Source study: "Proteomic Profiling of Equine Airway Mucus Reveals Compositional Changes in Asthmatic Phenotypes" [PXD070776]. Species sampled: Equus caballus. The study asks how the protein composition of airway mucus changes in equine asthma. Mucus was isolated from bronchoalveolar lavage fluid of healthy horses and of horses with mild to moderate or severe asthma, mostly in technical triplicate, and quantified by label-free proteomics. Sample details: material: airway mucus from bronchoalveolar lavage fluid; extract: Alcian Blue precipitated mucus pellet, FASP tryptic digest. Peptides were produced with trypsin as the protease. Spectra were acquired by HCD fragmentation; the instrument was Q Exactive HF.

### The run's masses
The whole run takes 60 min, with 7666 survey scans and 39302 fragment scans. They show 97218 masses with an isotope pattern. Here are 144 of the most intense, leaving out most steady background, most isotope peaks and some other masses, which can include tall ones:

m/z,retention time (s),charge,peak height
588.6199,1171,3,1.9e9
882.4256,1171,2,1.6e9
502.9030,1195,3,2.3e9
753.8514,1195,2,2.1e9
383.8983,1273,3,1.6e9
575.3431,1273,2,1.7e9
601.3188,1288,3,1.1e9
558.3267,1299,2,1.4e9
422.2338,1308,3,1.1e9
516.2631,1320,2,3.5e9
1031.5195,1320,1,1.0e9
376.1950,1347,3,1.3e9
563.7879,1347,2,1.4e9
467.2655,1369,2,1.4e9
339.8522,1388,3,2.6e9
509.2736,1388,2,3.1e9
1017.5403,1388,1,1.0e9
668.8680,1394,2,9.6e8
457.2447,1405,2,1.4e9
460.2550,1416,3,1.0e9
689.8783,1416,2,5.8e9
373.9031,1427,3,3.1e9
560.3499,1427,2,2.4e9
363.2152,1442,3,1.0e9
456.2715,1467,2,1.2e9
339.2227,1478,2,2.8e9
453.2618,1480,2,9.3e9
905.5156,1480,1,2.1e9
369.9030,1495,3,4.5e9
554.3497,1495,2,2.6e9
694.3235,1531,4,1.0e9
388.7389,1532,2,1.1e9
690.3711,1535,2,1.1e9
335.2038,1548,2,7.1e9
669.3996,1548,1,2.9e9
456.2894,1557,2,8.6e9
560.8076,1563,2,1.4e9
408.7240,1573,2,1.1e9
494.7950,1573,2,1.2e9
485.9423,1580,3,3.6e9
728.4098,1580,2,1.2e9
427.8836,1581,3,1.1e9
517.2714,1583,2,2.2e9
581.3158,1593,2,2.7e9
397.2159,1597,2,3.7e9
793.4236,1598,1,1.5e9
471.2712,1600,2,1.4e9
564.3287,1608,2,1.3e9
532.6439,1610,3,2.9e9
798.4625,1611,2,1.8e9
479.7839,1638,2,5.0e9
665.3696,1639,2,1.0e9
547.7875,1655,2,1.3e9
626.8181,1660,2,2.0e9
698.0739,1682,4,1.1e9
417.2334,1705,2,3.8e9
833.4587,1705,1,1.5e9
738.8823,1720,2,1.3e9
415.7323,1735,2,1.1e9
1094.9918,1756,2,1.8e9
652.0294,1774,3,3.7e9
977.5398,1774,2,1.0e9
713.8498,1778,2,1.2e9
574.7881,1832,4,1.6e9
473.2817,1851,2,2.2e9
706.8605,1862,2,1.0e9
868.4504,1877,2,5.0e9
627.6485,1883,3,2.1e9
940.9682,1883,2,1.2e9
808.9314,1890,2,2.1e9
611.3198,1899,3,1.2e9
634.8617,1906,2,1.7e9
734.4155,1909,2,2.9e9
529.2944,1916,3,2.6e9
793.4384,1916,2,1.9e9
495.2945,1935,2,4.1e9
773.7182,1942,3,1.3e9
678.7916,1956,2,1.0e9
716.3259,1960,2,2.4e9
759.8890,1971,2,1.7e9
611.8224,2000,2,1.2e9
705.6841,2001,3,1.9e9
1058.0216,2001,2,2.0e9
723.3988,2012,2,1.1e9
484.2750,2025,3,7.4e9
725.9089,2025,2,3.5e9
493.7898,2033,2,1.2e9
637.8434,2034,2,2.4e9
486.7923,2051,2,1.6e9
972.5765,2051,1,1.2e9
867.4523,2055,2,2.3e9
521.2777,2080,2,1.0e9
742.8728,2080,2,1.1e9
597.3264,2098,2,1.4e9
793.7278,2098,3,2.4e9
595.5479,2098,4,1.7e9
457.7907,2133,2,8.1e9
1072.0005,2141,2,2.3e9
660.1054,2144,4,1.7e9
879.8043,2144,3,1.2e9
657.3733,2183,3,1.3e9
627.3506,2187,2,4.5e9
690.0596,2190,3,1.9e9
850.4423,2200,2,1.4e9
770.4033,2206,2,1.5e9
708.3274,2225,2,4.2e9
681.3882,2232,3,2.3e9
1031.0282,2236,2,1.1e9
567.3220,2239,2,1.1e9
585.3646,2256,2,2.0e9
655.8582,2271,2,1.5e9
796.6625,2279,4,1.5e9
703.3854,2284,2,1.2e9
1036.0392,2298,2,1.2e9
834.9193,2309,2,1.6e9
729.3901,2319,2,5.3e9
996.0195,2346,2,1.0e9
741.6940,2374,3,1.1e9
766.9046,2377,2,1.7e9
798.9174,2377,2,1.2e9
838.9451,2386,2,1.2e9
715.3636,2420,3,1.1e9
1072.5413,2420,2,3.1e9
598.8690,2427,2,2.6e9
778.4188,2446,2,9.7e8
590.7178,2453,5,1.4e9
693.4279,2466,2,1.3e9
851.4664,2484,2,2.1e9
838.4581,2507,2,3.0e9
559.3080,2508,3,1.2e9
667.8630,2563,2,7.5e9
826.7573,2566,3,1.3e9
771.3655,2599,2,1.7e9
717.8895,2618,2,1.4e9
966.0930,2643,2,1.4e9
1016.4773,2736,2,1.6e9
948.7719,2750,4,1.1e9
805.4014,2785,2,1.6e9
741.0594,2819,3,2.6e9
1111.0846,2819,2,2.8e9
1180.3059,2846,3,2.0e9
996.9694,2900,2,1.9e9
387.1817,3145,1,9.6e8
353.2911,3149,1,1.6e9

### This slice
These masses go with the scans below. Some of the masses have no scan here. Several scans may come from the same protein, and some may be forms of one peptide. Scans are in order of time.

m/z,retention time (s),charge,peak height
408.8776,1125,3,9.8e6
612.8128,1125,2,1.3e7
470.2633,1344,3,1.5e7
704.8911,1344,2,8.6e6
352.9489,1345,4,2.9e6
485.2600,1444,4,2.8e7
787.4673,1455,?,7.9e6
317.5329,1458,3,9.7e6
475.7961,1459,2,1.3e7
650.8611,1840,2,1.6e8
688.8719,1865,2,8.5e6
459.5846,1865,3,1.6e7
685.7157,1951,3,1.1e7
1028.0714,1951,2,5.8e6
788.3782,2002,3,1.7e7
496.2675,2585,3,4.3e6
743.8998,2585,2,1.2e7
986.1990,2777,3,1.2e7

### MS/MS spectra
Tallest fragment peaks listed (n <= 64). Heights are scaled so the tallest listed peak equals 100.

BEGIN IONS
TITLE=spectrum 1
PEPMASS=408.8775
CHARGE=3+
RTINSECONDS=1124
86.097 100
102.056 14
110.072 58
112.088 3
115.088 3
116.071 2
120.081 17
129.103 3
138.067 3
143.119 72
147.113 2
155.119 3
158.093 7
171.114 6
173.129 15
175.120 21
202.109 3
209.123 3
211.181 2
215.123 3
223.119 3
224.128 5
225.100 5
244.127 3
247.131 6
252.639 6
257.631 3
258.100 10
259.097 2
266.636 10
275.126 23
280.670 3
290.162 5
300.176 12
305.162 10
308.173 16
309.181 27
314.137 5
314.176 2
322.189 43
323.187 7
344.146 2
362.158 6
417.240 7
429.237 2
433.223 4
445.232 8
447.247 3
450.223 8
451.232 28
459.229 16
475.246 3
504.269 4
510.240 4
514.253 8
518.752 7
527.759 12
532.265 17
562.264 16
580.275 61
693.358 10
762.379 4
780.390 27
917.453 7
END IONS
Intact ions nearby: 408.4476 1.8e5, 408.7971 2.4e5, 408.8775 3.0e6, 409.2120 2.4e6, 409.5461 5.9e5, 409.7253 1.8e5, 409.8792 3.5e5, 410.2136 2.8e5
Assignments: imm L/I = 86.10 | a_2 = 143.12 | y_4 = 580.28 | imm H = 110.07 | y_2 = 322.19 | y_3 = 451.23 | y_6 = 780.39 | internal-HH = 275.13 | y_1 = 175.12 | imm F = 120.08 | b_5 = 532.27 | y_4-H2O = 562.26 | b_3 = 308.17 | y_7++ = 459.23 | imm E = 102.06 | y_8++ = 527.76 | b_5++ = 266.64 | y_2-NH3 = 305.16 | y_5 = 693.36 | b_5-H2O = 514.25 | b_4 = 445.23 | y_7-H2O++ = 450.22 | y_8-H2O++ = 518.75 | y_7 = 917.45 | a_4 = 417.24 | y_1-NH3 = 158.09 | b_2 = 171.11 | internal-HHS = 362.16 | internal-HH-CO = 247.13 | b_3-H2O = 290.16 | internal-HS = 225.10 | y_3-H2O = 433.22 | a_5 = 504.27 | y_6-H2O = 762.38 | b_4++ = 223.12 | imm R-NH3 = 112.09 | b_5-H2O++ = 257.63 | internal-LHHS = 475.25 | b_6-H2O++ = 314.18 | internal-HHS-H2O = 344.15
Top candidate: GLHHSIEEFR 99%

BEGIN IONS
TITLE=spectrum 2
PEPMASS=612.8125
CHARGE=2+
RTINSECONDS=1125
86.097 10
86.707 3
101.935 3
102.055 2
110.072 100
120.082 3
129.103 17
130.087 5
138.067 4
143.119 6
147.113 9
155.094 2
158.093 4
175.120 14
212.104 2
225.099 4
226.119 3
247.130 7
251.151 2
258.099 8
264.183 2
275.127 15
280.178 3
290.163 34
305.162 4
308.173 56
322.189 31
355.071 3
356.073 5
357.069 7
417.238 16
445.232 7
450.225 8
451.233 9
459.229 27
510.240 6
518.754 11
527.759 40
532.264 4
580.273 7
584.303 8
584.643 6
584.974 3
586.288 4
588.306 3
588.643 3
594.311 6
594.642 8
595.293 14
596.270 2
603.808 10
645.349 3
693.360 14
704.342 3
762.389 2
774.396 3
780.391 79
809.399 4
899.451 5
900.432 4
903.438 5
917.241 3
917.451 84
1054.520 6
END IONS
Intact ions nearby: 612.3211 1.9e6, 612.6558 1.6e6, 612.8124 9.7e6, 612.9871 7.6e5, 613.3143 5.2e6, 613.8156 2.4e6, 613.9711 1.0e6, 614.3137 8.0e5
The same neutral mass as scan 1, at another charge and at about the same time. Recurring here: scan 1's y_2, y_3, y_4, y_5, y_6, y_7, y_7++ and y_8++.
Assignments: imm H = 110.07 | y_7 = 917.45 | y_6 = 780.39 | b_3 = 308.17 | y_8++ = 527.76 | b_3-H2O = 290.16 | y_2 = 322.19 | y_7++ = 459.23 | a_4 = 417.24 | internal-HH = 275.13 | y_5 = 693.36 | y_1 = 175.12 | y_8-H2O++ = 518.75 | precursor-H2O++ = 603.81 | imm L/I = 86.10 | y_3 = 451.23 | y_7-H2O++ = 450.23 | y_9++ = 584.30 | b_4 = 445.23 | y_4 = 580.27 | internal-HH-CO = 247.13 | a_2 = 143.12 | y_8 = 1054.52 | b_8 = 903.44 | y_2-NH3 = 305.16 | b_5 = 532.26 | y_1-NH3 = 158.09 | y_7-NH3 = 900.43 | internal-HS = 225.10 | a_3 = 280.18 | imm F = 120.08 | b_7 = 774.40 | b_6 = 645.35 | imm E = 102.06 | internal-LH = 251.15
Top candidate: GLHHSIEEFR 99%

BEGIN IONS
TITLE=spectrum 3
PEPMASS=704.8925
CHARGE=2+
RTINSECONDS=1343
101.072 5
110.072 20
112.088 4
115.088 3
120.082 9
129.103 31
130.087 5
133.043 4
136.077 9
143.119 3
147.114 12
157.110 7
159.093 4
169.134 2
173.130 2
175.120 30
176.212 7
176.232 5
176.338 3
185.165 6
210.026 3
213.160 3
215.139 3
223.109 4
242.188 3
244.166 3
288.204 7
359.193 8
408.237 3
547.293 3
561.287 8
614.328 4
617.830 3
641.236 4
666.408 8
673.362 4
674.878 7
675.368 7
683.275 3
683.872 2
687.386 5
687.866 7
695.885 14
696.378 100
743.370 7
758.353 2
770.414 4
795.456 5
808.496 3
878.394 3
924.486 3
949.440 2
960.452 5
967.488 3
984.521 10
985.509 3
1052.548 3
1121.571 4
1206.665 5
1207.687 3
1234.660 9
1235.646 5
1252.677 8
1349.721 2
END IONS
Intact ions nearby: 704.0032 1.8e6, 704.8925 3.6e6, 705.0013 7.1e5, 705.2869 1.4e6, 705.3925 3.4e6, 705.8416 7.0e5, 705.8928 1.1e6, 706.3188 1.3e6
Assignments: precursor-NH3++ = 696.38 | y_1 = 175.12 | imm H = 110.07 | precursor-H2O++ = 695.89 | b_8 = 984.52 | b_10 = 1234.66 | b_9++ = 561.29 | y_10 = 1252.68 | y_5 = 666.41 | y_2 = 288.20 | b_6 = 743.37 | y_1-H2O = 157.11 | y_6 = 795.46 | a_10 = 1206.67 | imm Q = 101.07 | y_10-NH3 = 1235.65 | b_9 = 1121.57 | b_5 = 614.33 | imm R-NH3 = 112.09 | y_8 = 1052.55 | b_10++ = 617.83 | y_3-NH3 = 408.24 | y_7 = 924.49 | b_8-NH3 = 967.49
Top candidate: RSIQEELQHLR 99%

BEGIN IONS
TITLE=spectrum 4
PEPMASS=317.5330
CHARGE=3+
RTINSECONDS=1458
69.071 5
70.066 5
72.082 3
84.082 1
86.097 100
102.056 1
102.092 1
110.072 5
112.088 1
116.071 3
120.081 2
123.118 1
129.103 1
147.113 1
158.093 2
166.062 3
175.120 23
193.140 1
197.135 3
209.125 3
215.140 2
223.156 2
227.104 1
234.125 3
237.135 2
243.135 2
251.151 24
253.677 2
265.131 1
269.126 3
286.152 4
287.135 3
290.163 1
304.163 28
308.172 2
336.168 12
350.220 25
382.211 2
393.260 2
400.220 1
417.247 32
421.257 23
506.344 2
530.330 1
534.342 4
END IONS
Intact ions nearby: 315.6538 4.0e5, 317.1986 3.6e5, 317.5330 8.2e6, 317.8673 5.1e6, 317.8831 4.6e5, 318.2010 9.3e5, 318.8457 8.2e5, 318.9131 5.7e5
Assignments: imm L/I = 86.10 | y_3 = 417.25 | y_2 = 304.16 | b_3 = 350.22 | b_2 = 251.15 | b_4 = 421.26 | y_1 = 175.12 | imm H = 110.07 | y_2-H2O = 286.15 | b_5 = 534.34 | y_3++ = 209.13 | imm V = 72.08 | y_2-NH3 = 287.14 | internal-HVA = 308.17 | a_4 = 393.26 | internal-LE-CO = 215.14 | internal-LE = 243.14 | a_2 = 223.16 | a_5 = 506.34 | internal-HV = 237.14 | y_1-NH3 = 158.09 | y_4 = 530.33 | y_3-NH3 = 400.22 | imm E = 102.06 | imm R-NH3 = 112.09
Top candidate: LHVAILER 99%

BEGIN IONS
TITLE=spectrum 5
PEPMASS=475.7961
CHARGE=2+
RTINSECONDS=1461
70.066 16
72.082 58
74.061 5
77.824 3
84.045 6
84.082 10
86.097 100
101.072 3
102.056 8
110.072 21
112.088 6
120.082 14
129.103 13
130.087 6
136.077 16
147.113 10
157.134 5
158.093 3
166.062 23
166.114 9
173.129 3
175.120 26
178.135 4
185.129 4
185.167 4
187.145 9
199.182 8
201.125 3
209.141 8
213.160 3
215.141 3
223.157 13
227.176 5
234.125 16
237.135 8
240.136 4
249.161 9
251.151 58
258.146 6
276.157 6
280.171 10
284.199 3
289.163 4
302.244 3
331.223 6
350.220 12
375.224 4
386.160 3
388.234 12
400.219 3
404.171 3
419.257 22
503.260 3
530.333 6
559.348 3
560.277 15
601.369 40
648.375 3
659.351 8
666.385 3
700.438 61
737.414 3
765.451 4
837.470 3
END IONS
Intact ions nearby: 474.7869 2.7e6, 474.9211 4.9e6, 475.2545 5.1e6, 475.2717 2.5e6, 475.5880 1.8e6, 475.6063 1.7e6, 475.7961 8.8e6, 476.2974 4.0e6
Same neutral mass as scan 4, in a different charge state and at about the same time. Shared peaks include that scan's b_2, b_3, y_1 and y_4.
Assignments: imm L/I = 86.10 | y_6 = 700.44 | b_2 = 251.15 | imm V = 72.08 | y_5 = 601.37 | y_1 = 175.12 | y_7++ = 419.26 | imm H = 110.07 | a_2 = 223.16 | b_3 = 350.22 | internal-HV = 237.14 | imm E = 102.06 | internal-HV-CO = 209.14 | internal-IL-CO = 199.18 | imm R-NH3 = 112.09 | y_4 = 530.33 | imm E-H2O = 84.05 | internal-IL = 227.18 | internal-AI-CO = 157.13 | internal-AI = 185.13 | y_1-NH3 = 158.09 | y_3-NH3 = 400.22 | internal-VAI = 284.20
Top candidate: LHVAILER 99%

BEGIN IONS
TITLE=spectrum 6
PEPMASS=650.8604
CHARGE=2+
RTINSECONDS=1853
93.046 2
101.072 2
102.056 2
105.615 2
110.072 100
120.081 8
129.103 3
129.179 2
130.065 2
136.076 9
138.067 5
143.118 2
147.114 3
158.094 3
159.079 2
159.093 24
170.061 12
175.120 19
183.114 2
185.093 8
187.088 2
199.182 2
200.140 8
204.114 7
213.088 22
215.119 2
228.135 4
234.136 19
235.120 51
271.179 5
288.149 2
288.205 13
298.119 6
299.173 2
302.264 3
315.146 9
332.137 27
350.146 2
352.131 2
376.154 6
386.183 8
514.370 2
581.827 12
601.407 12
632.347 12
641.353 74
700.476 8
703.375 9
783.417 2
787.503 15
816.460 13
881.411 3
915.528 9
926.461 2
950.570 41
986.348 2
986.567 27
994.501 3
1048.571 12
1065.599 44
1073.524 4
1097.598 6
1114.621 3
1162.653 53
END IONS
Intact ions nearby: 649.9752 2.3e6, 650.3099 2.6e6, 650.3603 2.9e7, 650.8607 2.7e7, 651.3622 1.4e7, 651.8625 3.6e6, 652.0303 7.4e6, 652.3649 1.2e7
Assignments: y_9 = 986.57 | imm W = 159.09 | y_1 = 175.12 | y_2 = 288.21 | y_7 = 816.46 | y_6 = 703.38 | b_2 = 315.15 | y_8 = 915.53 | b_3 = 386.18 | b_2-NH3 = 298.12 | y_10-NH3 = 1097.60 | y_2-NH3 = 271.18 | y_10 = 1114.62 | y_1-NH3 = 158.09 | imm Q = 101.07 | internal-QAV = 299.17
Top candidate: WQAVLAQTDLR 99%
Apparently also in the isolation window: HPDYSVSLLLR, charge 2, m/z 650.36; its peaks: b_2 = 235.12 | b_3 = 350.15 | y_4 = 514.37 | y_5 = 601.41 | y_6 = 700.48 | y_7 = 787.50 | y_8 = 950.57 | y_9 = 1065.60 | y_10 = 1162.65

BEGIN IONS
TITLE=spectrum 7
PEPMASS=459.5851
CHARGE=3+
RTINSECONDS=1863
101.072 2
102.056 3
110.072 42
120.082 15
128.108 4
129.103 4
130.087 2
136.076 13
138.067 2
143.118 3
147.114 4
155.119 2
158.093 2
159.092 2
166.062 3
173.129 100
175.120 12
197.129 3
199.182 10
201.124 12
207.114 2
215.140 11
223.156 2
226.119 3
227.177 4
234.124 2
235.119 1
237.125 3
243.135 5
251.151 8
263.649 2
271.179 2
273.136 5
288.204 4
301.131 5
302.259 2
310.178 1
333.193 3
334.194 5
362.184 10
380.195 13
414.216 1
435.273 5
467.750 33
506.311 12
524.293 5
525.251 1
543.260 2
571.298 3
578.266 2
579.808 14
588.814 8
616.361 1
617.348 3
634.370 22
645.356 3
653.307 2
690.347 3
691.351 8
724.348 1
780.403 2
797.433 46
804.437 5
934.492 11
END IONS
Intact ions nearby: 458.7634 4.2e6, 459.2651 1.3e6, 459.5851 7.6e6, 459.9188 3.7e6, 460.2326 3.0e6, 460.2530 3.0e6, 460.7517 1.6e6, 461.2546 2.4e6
Assignments: a_2 = 173.13 | y_6 = 797.43 | imm H = 110.07 | y_7++ = 467.75 | y_5 = 634.37 | imm F = 120.08 | y_9-H2O++ = 579.81 | imm Y = 136.08 | internal-ELH = 380.20 | y_4 = 506.31 | b_2 = 201.12 | y_1 = 175.12 | internal-LE-CO = 215.14 | y_7 = 934.49 | internal-ELH-H2O = 362.18 | internal-LH = 251.15 | y_9++ = 588.81 | y_8++ = 524.29 | y_3 = 435.27 | internal-HY = 301.13 | internal-LE = 243.14 | internal-HY-CO = 273.14 | y_2 = 288.20 | imm E = 102.06 | y_5-NH3 = 617.35 | y_10++ = 645.36 | internal-LH-CO = 223.16 | y_2-NH3 = 271.18 | imm Q = 101.07 | internal-ELHY = 543.26 | y_6-NH3 = 780.40 | y_1-NH3 = 158.09 | internal-LHY = 414.22
Top candidate: SLELHYQAFLR 99%

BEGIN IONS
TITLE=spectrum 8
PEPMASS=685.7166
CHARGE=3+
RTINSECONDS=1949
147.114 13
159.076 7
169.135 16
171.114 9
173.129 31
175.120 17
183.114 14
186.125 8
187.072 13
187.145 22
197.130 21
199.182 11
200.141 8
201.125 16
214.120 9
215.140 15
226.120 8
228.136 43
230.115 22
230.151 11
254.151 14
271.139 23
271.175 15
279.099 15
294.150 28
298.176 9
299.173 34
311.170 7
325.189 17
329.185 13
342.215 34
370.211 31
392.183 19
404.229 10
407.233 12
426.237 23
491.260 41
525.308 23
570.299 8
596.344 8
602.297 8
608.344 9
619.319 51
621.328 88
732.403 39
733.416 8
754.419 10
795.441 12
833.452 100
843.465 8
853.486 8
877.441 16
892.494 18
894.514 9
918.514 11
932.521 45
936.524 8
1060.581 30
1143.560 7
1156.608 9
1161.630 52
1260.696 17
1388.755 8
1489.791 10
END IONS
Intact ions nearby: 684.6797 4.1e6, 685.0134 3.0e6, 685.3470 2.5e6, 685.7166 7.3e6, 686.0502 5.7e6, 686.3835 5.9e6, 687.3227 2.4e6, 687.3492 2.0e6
Assignments: y_7 = 833.45 | y_10 = 1161.63 | y_5 = 619.32 | y_8 = 932.52 | b_3 = 228.14 | y_4 = 491.26 | y_6 = 732.40 | a_5 = 342.22 | b_4 = 299.17 | internal-VT-CO = 173.13 | b_5 = 370.21 | y_9 = 1060.58 | internal-PVTQV = 525.31 | internal-PVTQ = 426.24 | internal-TL-CO = 187.15 | internal-TQ = 230.12 | internal-PV = 197.13 | y_1 = 175.12 | y_11 = 1260.70 | internal-VT = 201.13 | internal-PV-CO = 169.14 | internal-TL = 215.14 | internal-VT-H2O = 183.11 | internal-VTQ = 329.19 | b_9 = 795.44 | y_3 = 404.23 | internal-VA = 171.11 | internal-PVT = 298.18 | b_10 = 894.51 | a_3 = 200.14 | y_15++ = 843.47 | y_12 = 1388.76 | y_5-NH3 = 602.30
Top candidate: AGVAAPVTQVTQVTLQSTQR 99%

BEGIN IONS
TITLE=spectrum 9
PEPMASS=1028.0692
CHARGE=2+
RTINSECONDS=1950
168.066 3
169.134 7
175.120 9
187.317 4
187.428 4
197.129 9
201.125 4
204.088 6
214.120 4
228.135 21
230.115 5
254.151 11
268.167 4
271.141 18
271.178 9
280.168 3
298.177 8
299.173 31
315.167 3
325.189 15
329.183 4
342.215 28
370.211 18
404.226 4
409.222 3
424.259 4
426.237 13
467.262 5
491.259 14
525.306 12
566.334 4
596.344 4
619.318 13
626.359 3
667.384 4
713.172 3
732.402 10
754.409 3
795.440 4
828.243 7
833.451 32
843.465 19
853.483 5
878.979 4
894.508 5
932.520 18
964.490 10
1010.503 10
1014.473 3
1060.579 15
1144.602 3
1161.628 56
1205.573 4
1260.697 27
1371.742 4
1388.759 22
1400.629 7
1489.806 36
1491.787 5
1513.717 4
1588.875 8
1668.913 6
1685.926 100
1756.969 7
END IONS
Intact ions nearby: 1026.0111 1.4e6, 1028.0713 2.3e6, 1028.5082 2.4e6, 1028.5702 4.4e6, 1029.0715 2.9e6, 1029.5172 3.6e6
Same neutral mass as scan 8, at another charge and at about the same time. The peaks in common include that scan's y_6, y_7, y_8, y_9, y_10, y_11, y_12 and y_15++.
Assignments: y_15 = 1685.93 | y_10 = 1161.63 | y_13 = 1489.81 | y_7 = 833.45 | b_4 = 299.17 | a_5 = 342.22 | y_11 = 1260.70 | y_12 = 1388.76 | b_3 = 228.14 | y_15++ = 843.47 | b_5 = 370.21 | y_8 = 932.52 | y_9 = 1060.58 | y_4 = 491.26 | y_5 = 619.32 | internal-PVTQ = 426.24 | internal-PVTQV = 525.31 | y_6 = 732.40 | a_4 = 271.18 | internal-PV = 197.13 | y_1 = 175.12 | internal-PVT = 298.18 | y_14 = 1588.88 | y_16 = 1756.97 | internal-PV-CO = 169.13 | y_15-NH3 = 1668.91 | b_6 = 467.26 | b_10 = 894.51 | internal-TQ = 230.12 | internal-APV = 268.17 | y_16++ = 878.98 | b_7 = 566.33 | y_3 = 404.23 | internal-VT = 201.13 | b_9 = 795.44 | b_8 = 667.38 | internal-VTQ = 329.18 | y_10-NH3 = 1144.60 | internal-PVT-H2O = 280.17
Top candidate: AGVAAPVTQVTQVTLQSTQR 99%

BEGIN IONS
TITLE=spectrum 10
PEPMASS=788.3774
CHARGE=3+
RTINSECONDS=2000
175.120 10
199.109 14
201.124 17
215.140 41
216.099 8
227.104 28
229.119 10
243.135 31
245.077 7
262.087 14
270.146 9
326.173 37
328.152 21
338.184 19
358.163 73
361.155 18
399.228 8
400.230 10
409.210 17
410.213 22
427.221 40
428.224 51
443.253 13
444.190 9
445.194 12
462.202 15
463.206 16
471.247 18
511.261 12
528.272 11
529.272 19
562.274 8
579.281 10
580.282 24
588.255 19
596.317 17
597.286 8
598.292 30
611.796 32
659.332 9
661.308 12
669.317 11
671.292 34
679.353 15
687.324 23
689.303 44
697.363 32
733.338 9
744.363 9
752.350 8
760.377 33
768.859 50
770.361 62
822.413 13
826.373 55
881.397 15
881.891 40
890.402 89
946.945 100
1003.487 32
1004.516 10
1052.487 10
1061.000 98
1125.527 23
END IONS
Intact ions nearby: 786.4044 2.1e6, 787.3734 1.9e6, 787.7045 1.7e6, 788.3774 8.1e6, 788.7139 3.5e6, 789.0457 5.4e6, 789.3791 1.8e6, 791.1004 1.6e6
Assignments: y_15++ = 946.95 | y_17++ = 1061.00 | y_14++ = 890.40 | b_3 = 358.16 | y_13++ = 826.37 | y_12++ = 768.86 | a_2 = 215.14 | y_14-NH3++ = 881.89 | y_16++ = 1003.49 | y_9++ = 611.80 | b_2 = 243.14 | y_18++ = 1125.53 | y_2 = 338.18 | b_4 = 471.25 | internal-DL-CO = 201.12 | y_14-H2O++ = 881.40 | a_4 = 443.25 | y_6 = 822.41 | y_10++ = 669.32 | internal-DL = 229.12 | y_1 = 175.12 | y_17-NH3++ = 1052.49 | y_11++ = 733.34 | internal-ED = 245.08
Top candidate: LEDLLQDAQDERDQLNEYR 99%

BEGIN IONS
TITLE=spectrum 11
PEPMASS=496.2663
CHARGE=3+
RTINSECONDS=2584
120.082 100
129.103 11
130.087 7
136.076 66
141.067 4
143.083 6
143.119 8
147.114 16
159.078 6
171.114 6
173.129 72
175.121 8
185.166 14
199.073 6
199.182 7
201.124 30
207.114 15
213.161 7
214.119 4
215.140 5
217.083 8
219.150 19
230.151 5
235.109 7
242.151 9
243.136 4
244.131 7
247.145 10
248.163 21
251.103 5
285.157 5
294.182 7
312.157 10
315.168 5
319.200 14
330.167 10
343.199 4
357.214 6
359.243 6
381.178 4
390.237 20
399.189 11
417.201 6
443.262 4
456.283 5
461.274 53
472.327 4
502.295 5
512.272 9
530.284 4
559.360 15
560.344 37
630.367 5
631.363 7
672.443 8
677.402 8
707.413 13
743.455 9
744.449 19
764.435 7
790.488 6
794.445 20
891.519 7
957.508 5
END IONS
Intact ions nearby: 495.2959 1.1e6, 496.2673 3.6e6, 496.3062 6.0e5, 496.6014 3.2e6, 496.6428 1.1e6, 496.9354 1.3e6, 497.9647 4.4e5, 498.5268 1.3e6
Assignments: imm F = 120.08 | a_2 = 173.13 | imm Y = 136.08 | y_5 = 461.27 | y_6 = 560.34 | b_2 = 201.12 | y_2 = 248.16 | y_8 = 794.45 | y_4 = 390.24 | internal-FV-CO = 219.15 | y_1 = 147.11 | internal-SF-CO = 207.11 | y_3 = 319.20 | y_7 = 707.41 | y_1-H2O = 129.10 | b_4-H2O = 399.19 | internal-FV = 247.15 | b_3-H2O = 312.16 | b_3 = 330.17 | internal-VAA = 242.15 | b_5-H2O = 512.27 | internal-ES = 217.08 | internal-VA-CO = 143.12 | y_1-NH3 = 130.09 | internal-AAT = 244.13 | internal-SF = 235.11 | internal-ES-H2O = 199.07 | internal-VA = 171.11 | b_4 = 417.20 | internal-AA = 143.08 | y_2-H2O = 230.15 | y_9 = 957.51 | internal-YS = 251.10 | internal-LE-CO = 215.14 | internal-AAAT = 315.17 | b_5 = 530.28 | internal-AAA = 214.12 | y_5-H2O = 443.26 | internal-LE = 243.14
Top candidate: SLESLYSFVAAATK 99%
Apparently also in the isolation window: VISGVLQLGNIVFK, charge 3, m/z 496.31; its peaks: b_2 = 213.16 | y_2 = 294.18 | b_4 = 357.21 | b_5 = 456.28 | y_6 = 677.40 | y_7 = 790.49

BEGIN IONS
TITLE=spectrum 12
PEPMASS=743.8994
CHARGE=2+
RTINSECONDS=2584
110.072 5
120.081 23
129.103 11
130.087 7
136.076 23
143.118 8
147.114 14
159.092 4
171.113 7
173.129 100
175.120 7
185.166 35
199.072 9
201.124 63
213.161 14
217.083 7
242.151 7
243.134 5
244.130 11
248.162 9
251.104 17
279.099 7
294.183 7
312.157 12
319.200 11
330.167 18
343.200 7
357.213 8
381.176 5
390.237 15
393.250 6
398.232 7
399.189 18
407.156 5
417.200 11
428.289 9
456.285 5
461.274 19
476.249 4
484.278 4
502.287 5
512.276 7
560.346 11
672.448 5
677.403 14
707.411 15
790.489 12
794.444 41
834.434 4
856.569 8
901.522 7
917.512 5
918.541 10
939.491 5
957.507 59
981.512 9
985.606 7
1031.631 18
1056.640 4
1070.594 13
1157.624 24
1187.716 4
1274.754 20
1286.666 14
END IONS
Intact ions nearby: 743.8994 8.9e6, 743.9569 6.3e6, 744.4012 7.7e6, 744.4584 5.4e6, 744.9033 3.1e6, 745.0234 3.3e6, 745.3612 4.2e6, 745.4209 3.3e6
The same neutral mass as scan 11, in a different charge state and at about the same time. Recurring here: scan 11's y_2, y_3, y_4, y_5, y_6, y_7, y_8 and y_9.
Assignments: a_2 = 173.13 | b_2 = 201.12 | y_9 = 957.51 | y_8 = 794.44 | y_11 = 1157.62 | imm F = 120.08 | imm Y = 136.08 | y_5 = 461.27 | b_3 = 330.17 | b_4-H2O = 399.19 | internal-YS = 251.10 | y_4 = 390.24 | y_7 = 707.41 | y_1 = 147.11 | y_12 = 1286.67 | y_10 = 1070.59 | b_3-H2O = 312.16 | y_3 = 319.20 | internal-AAT = 244.13 | y_6 = 560.35 | b_4 = 417.20 | y_1-H2O = 129.10 | y_2 = 248.16 | internal-ES-H2O = 199.07 | internal-VA-CO = 143.12 | internal-VA = 171.11 | internal-ES = 217.08 | b_5-H2O = 512.28 | internal-VAA = 242.15 | y_1-NH3 = 130.09 | internal-LE = 243.13 | y_9-H2O = 939.49
Top candidate: SLESLYSFVAAATK 99%
Apparently also in the isolation window: VISGVLQLGNIVFK, charge 2, m/z 743.96; its peaks: b_2 = 213.16 | y_2 = 294.18 | b_4 = 357.21 | y_3 = 393.25 | b_5 = 456.29 | y_6 = 677.40 | y_7 = 790.49 | y_8 = 918.54 | y_9 = 1031.63 | y_11 = 1187.72 | y_12 = 1274.75

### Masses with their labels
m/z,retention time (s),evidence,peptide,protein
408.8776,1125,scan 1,GLHHSIEEFR,PLEC
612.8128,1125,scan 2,GLHHSIEEFR,PLEC
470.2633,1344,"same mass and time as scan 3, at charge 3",RSIQEELQHLR,PLEC
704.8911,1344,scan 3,RSIQEELQHLR,PLEC
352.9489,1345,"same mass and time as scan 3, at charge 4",RSIQEELQHLR,PLEC
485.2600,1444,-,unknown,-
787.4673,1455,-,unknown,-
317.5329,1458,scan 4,LHVAILER,PLEC
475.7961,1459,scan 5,LHVAILER,PLEC
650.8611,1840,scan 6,WQAVLAQTDLR,PLEC
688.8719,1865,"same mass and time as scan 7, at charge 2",SLELHYQAFLR,PLEC
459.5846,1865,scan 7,SLELHYQAFLR,PLEC
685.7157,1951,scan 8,AGVAAPVTQVTQVTLQSTQR,PLEC
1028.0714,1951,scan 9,AGVAAPVTQVTQVTLQSTQR,PLEC
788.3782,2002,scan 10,LEDLLQDAQDERDQLNEYR,PLEC
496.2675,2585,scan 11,SLESLYSFVAAATK,PLEC
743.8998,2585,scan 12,SLESLYSFVAAATK,PLEC
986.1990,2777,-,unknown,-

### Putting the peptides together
- Scans 1, 2, 3, 4, 5, 6, 7, 8, 9, 10, 11 and 12: 8 peptides of Plectin (PLEC, A0A9L0RSR0). These scans cover residues 603-610, 724-743, 790-799, 844-857, 990-1008, 1158-1168, 1418-1428 and 1646-1656 of its 4777 residues.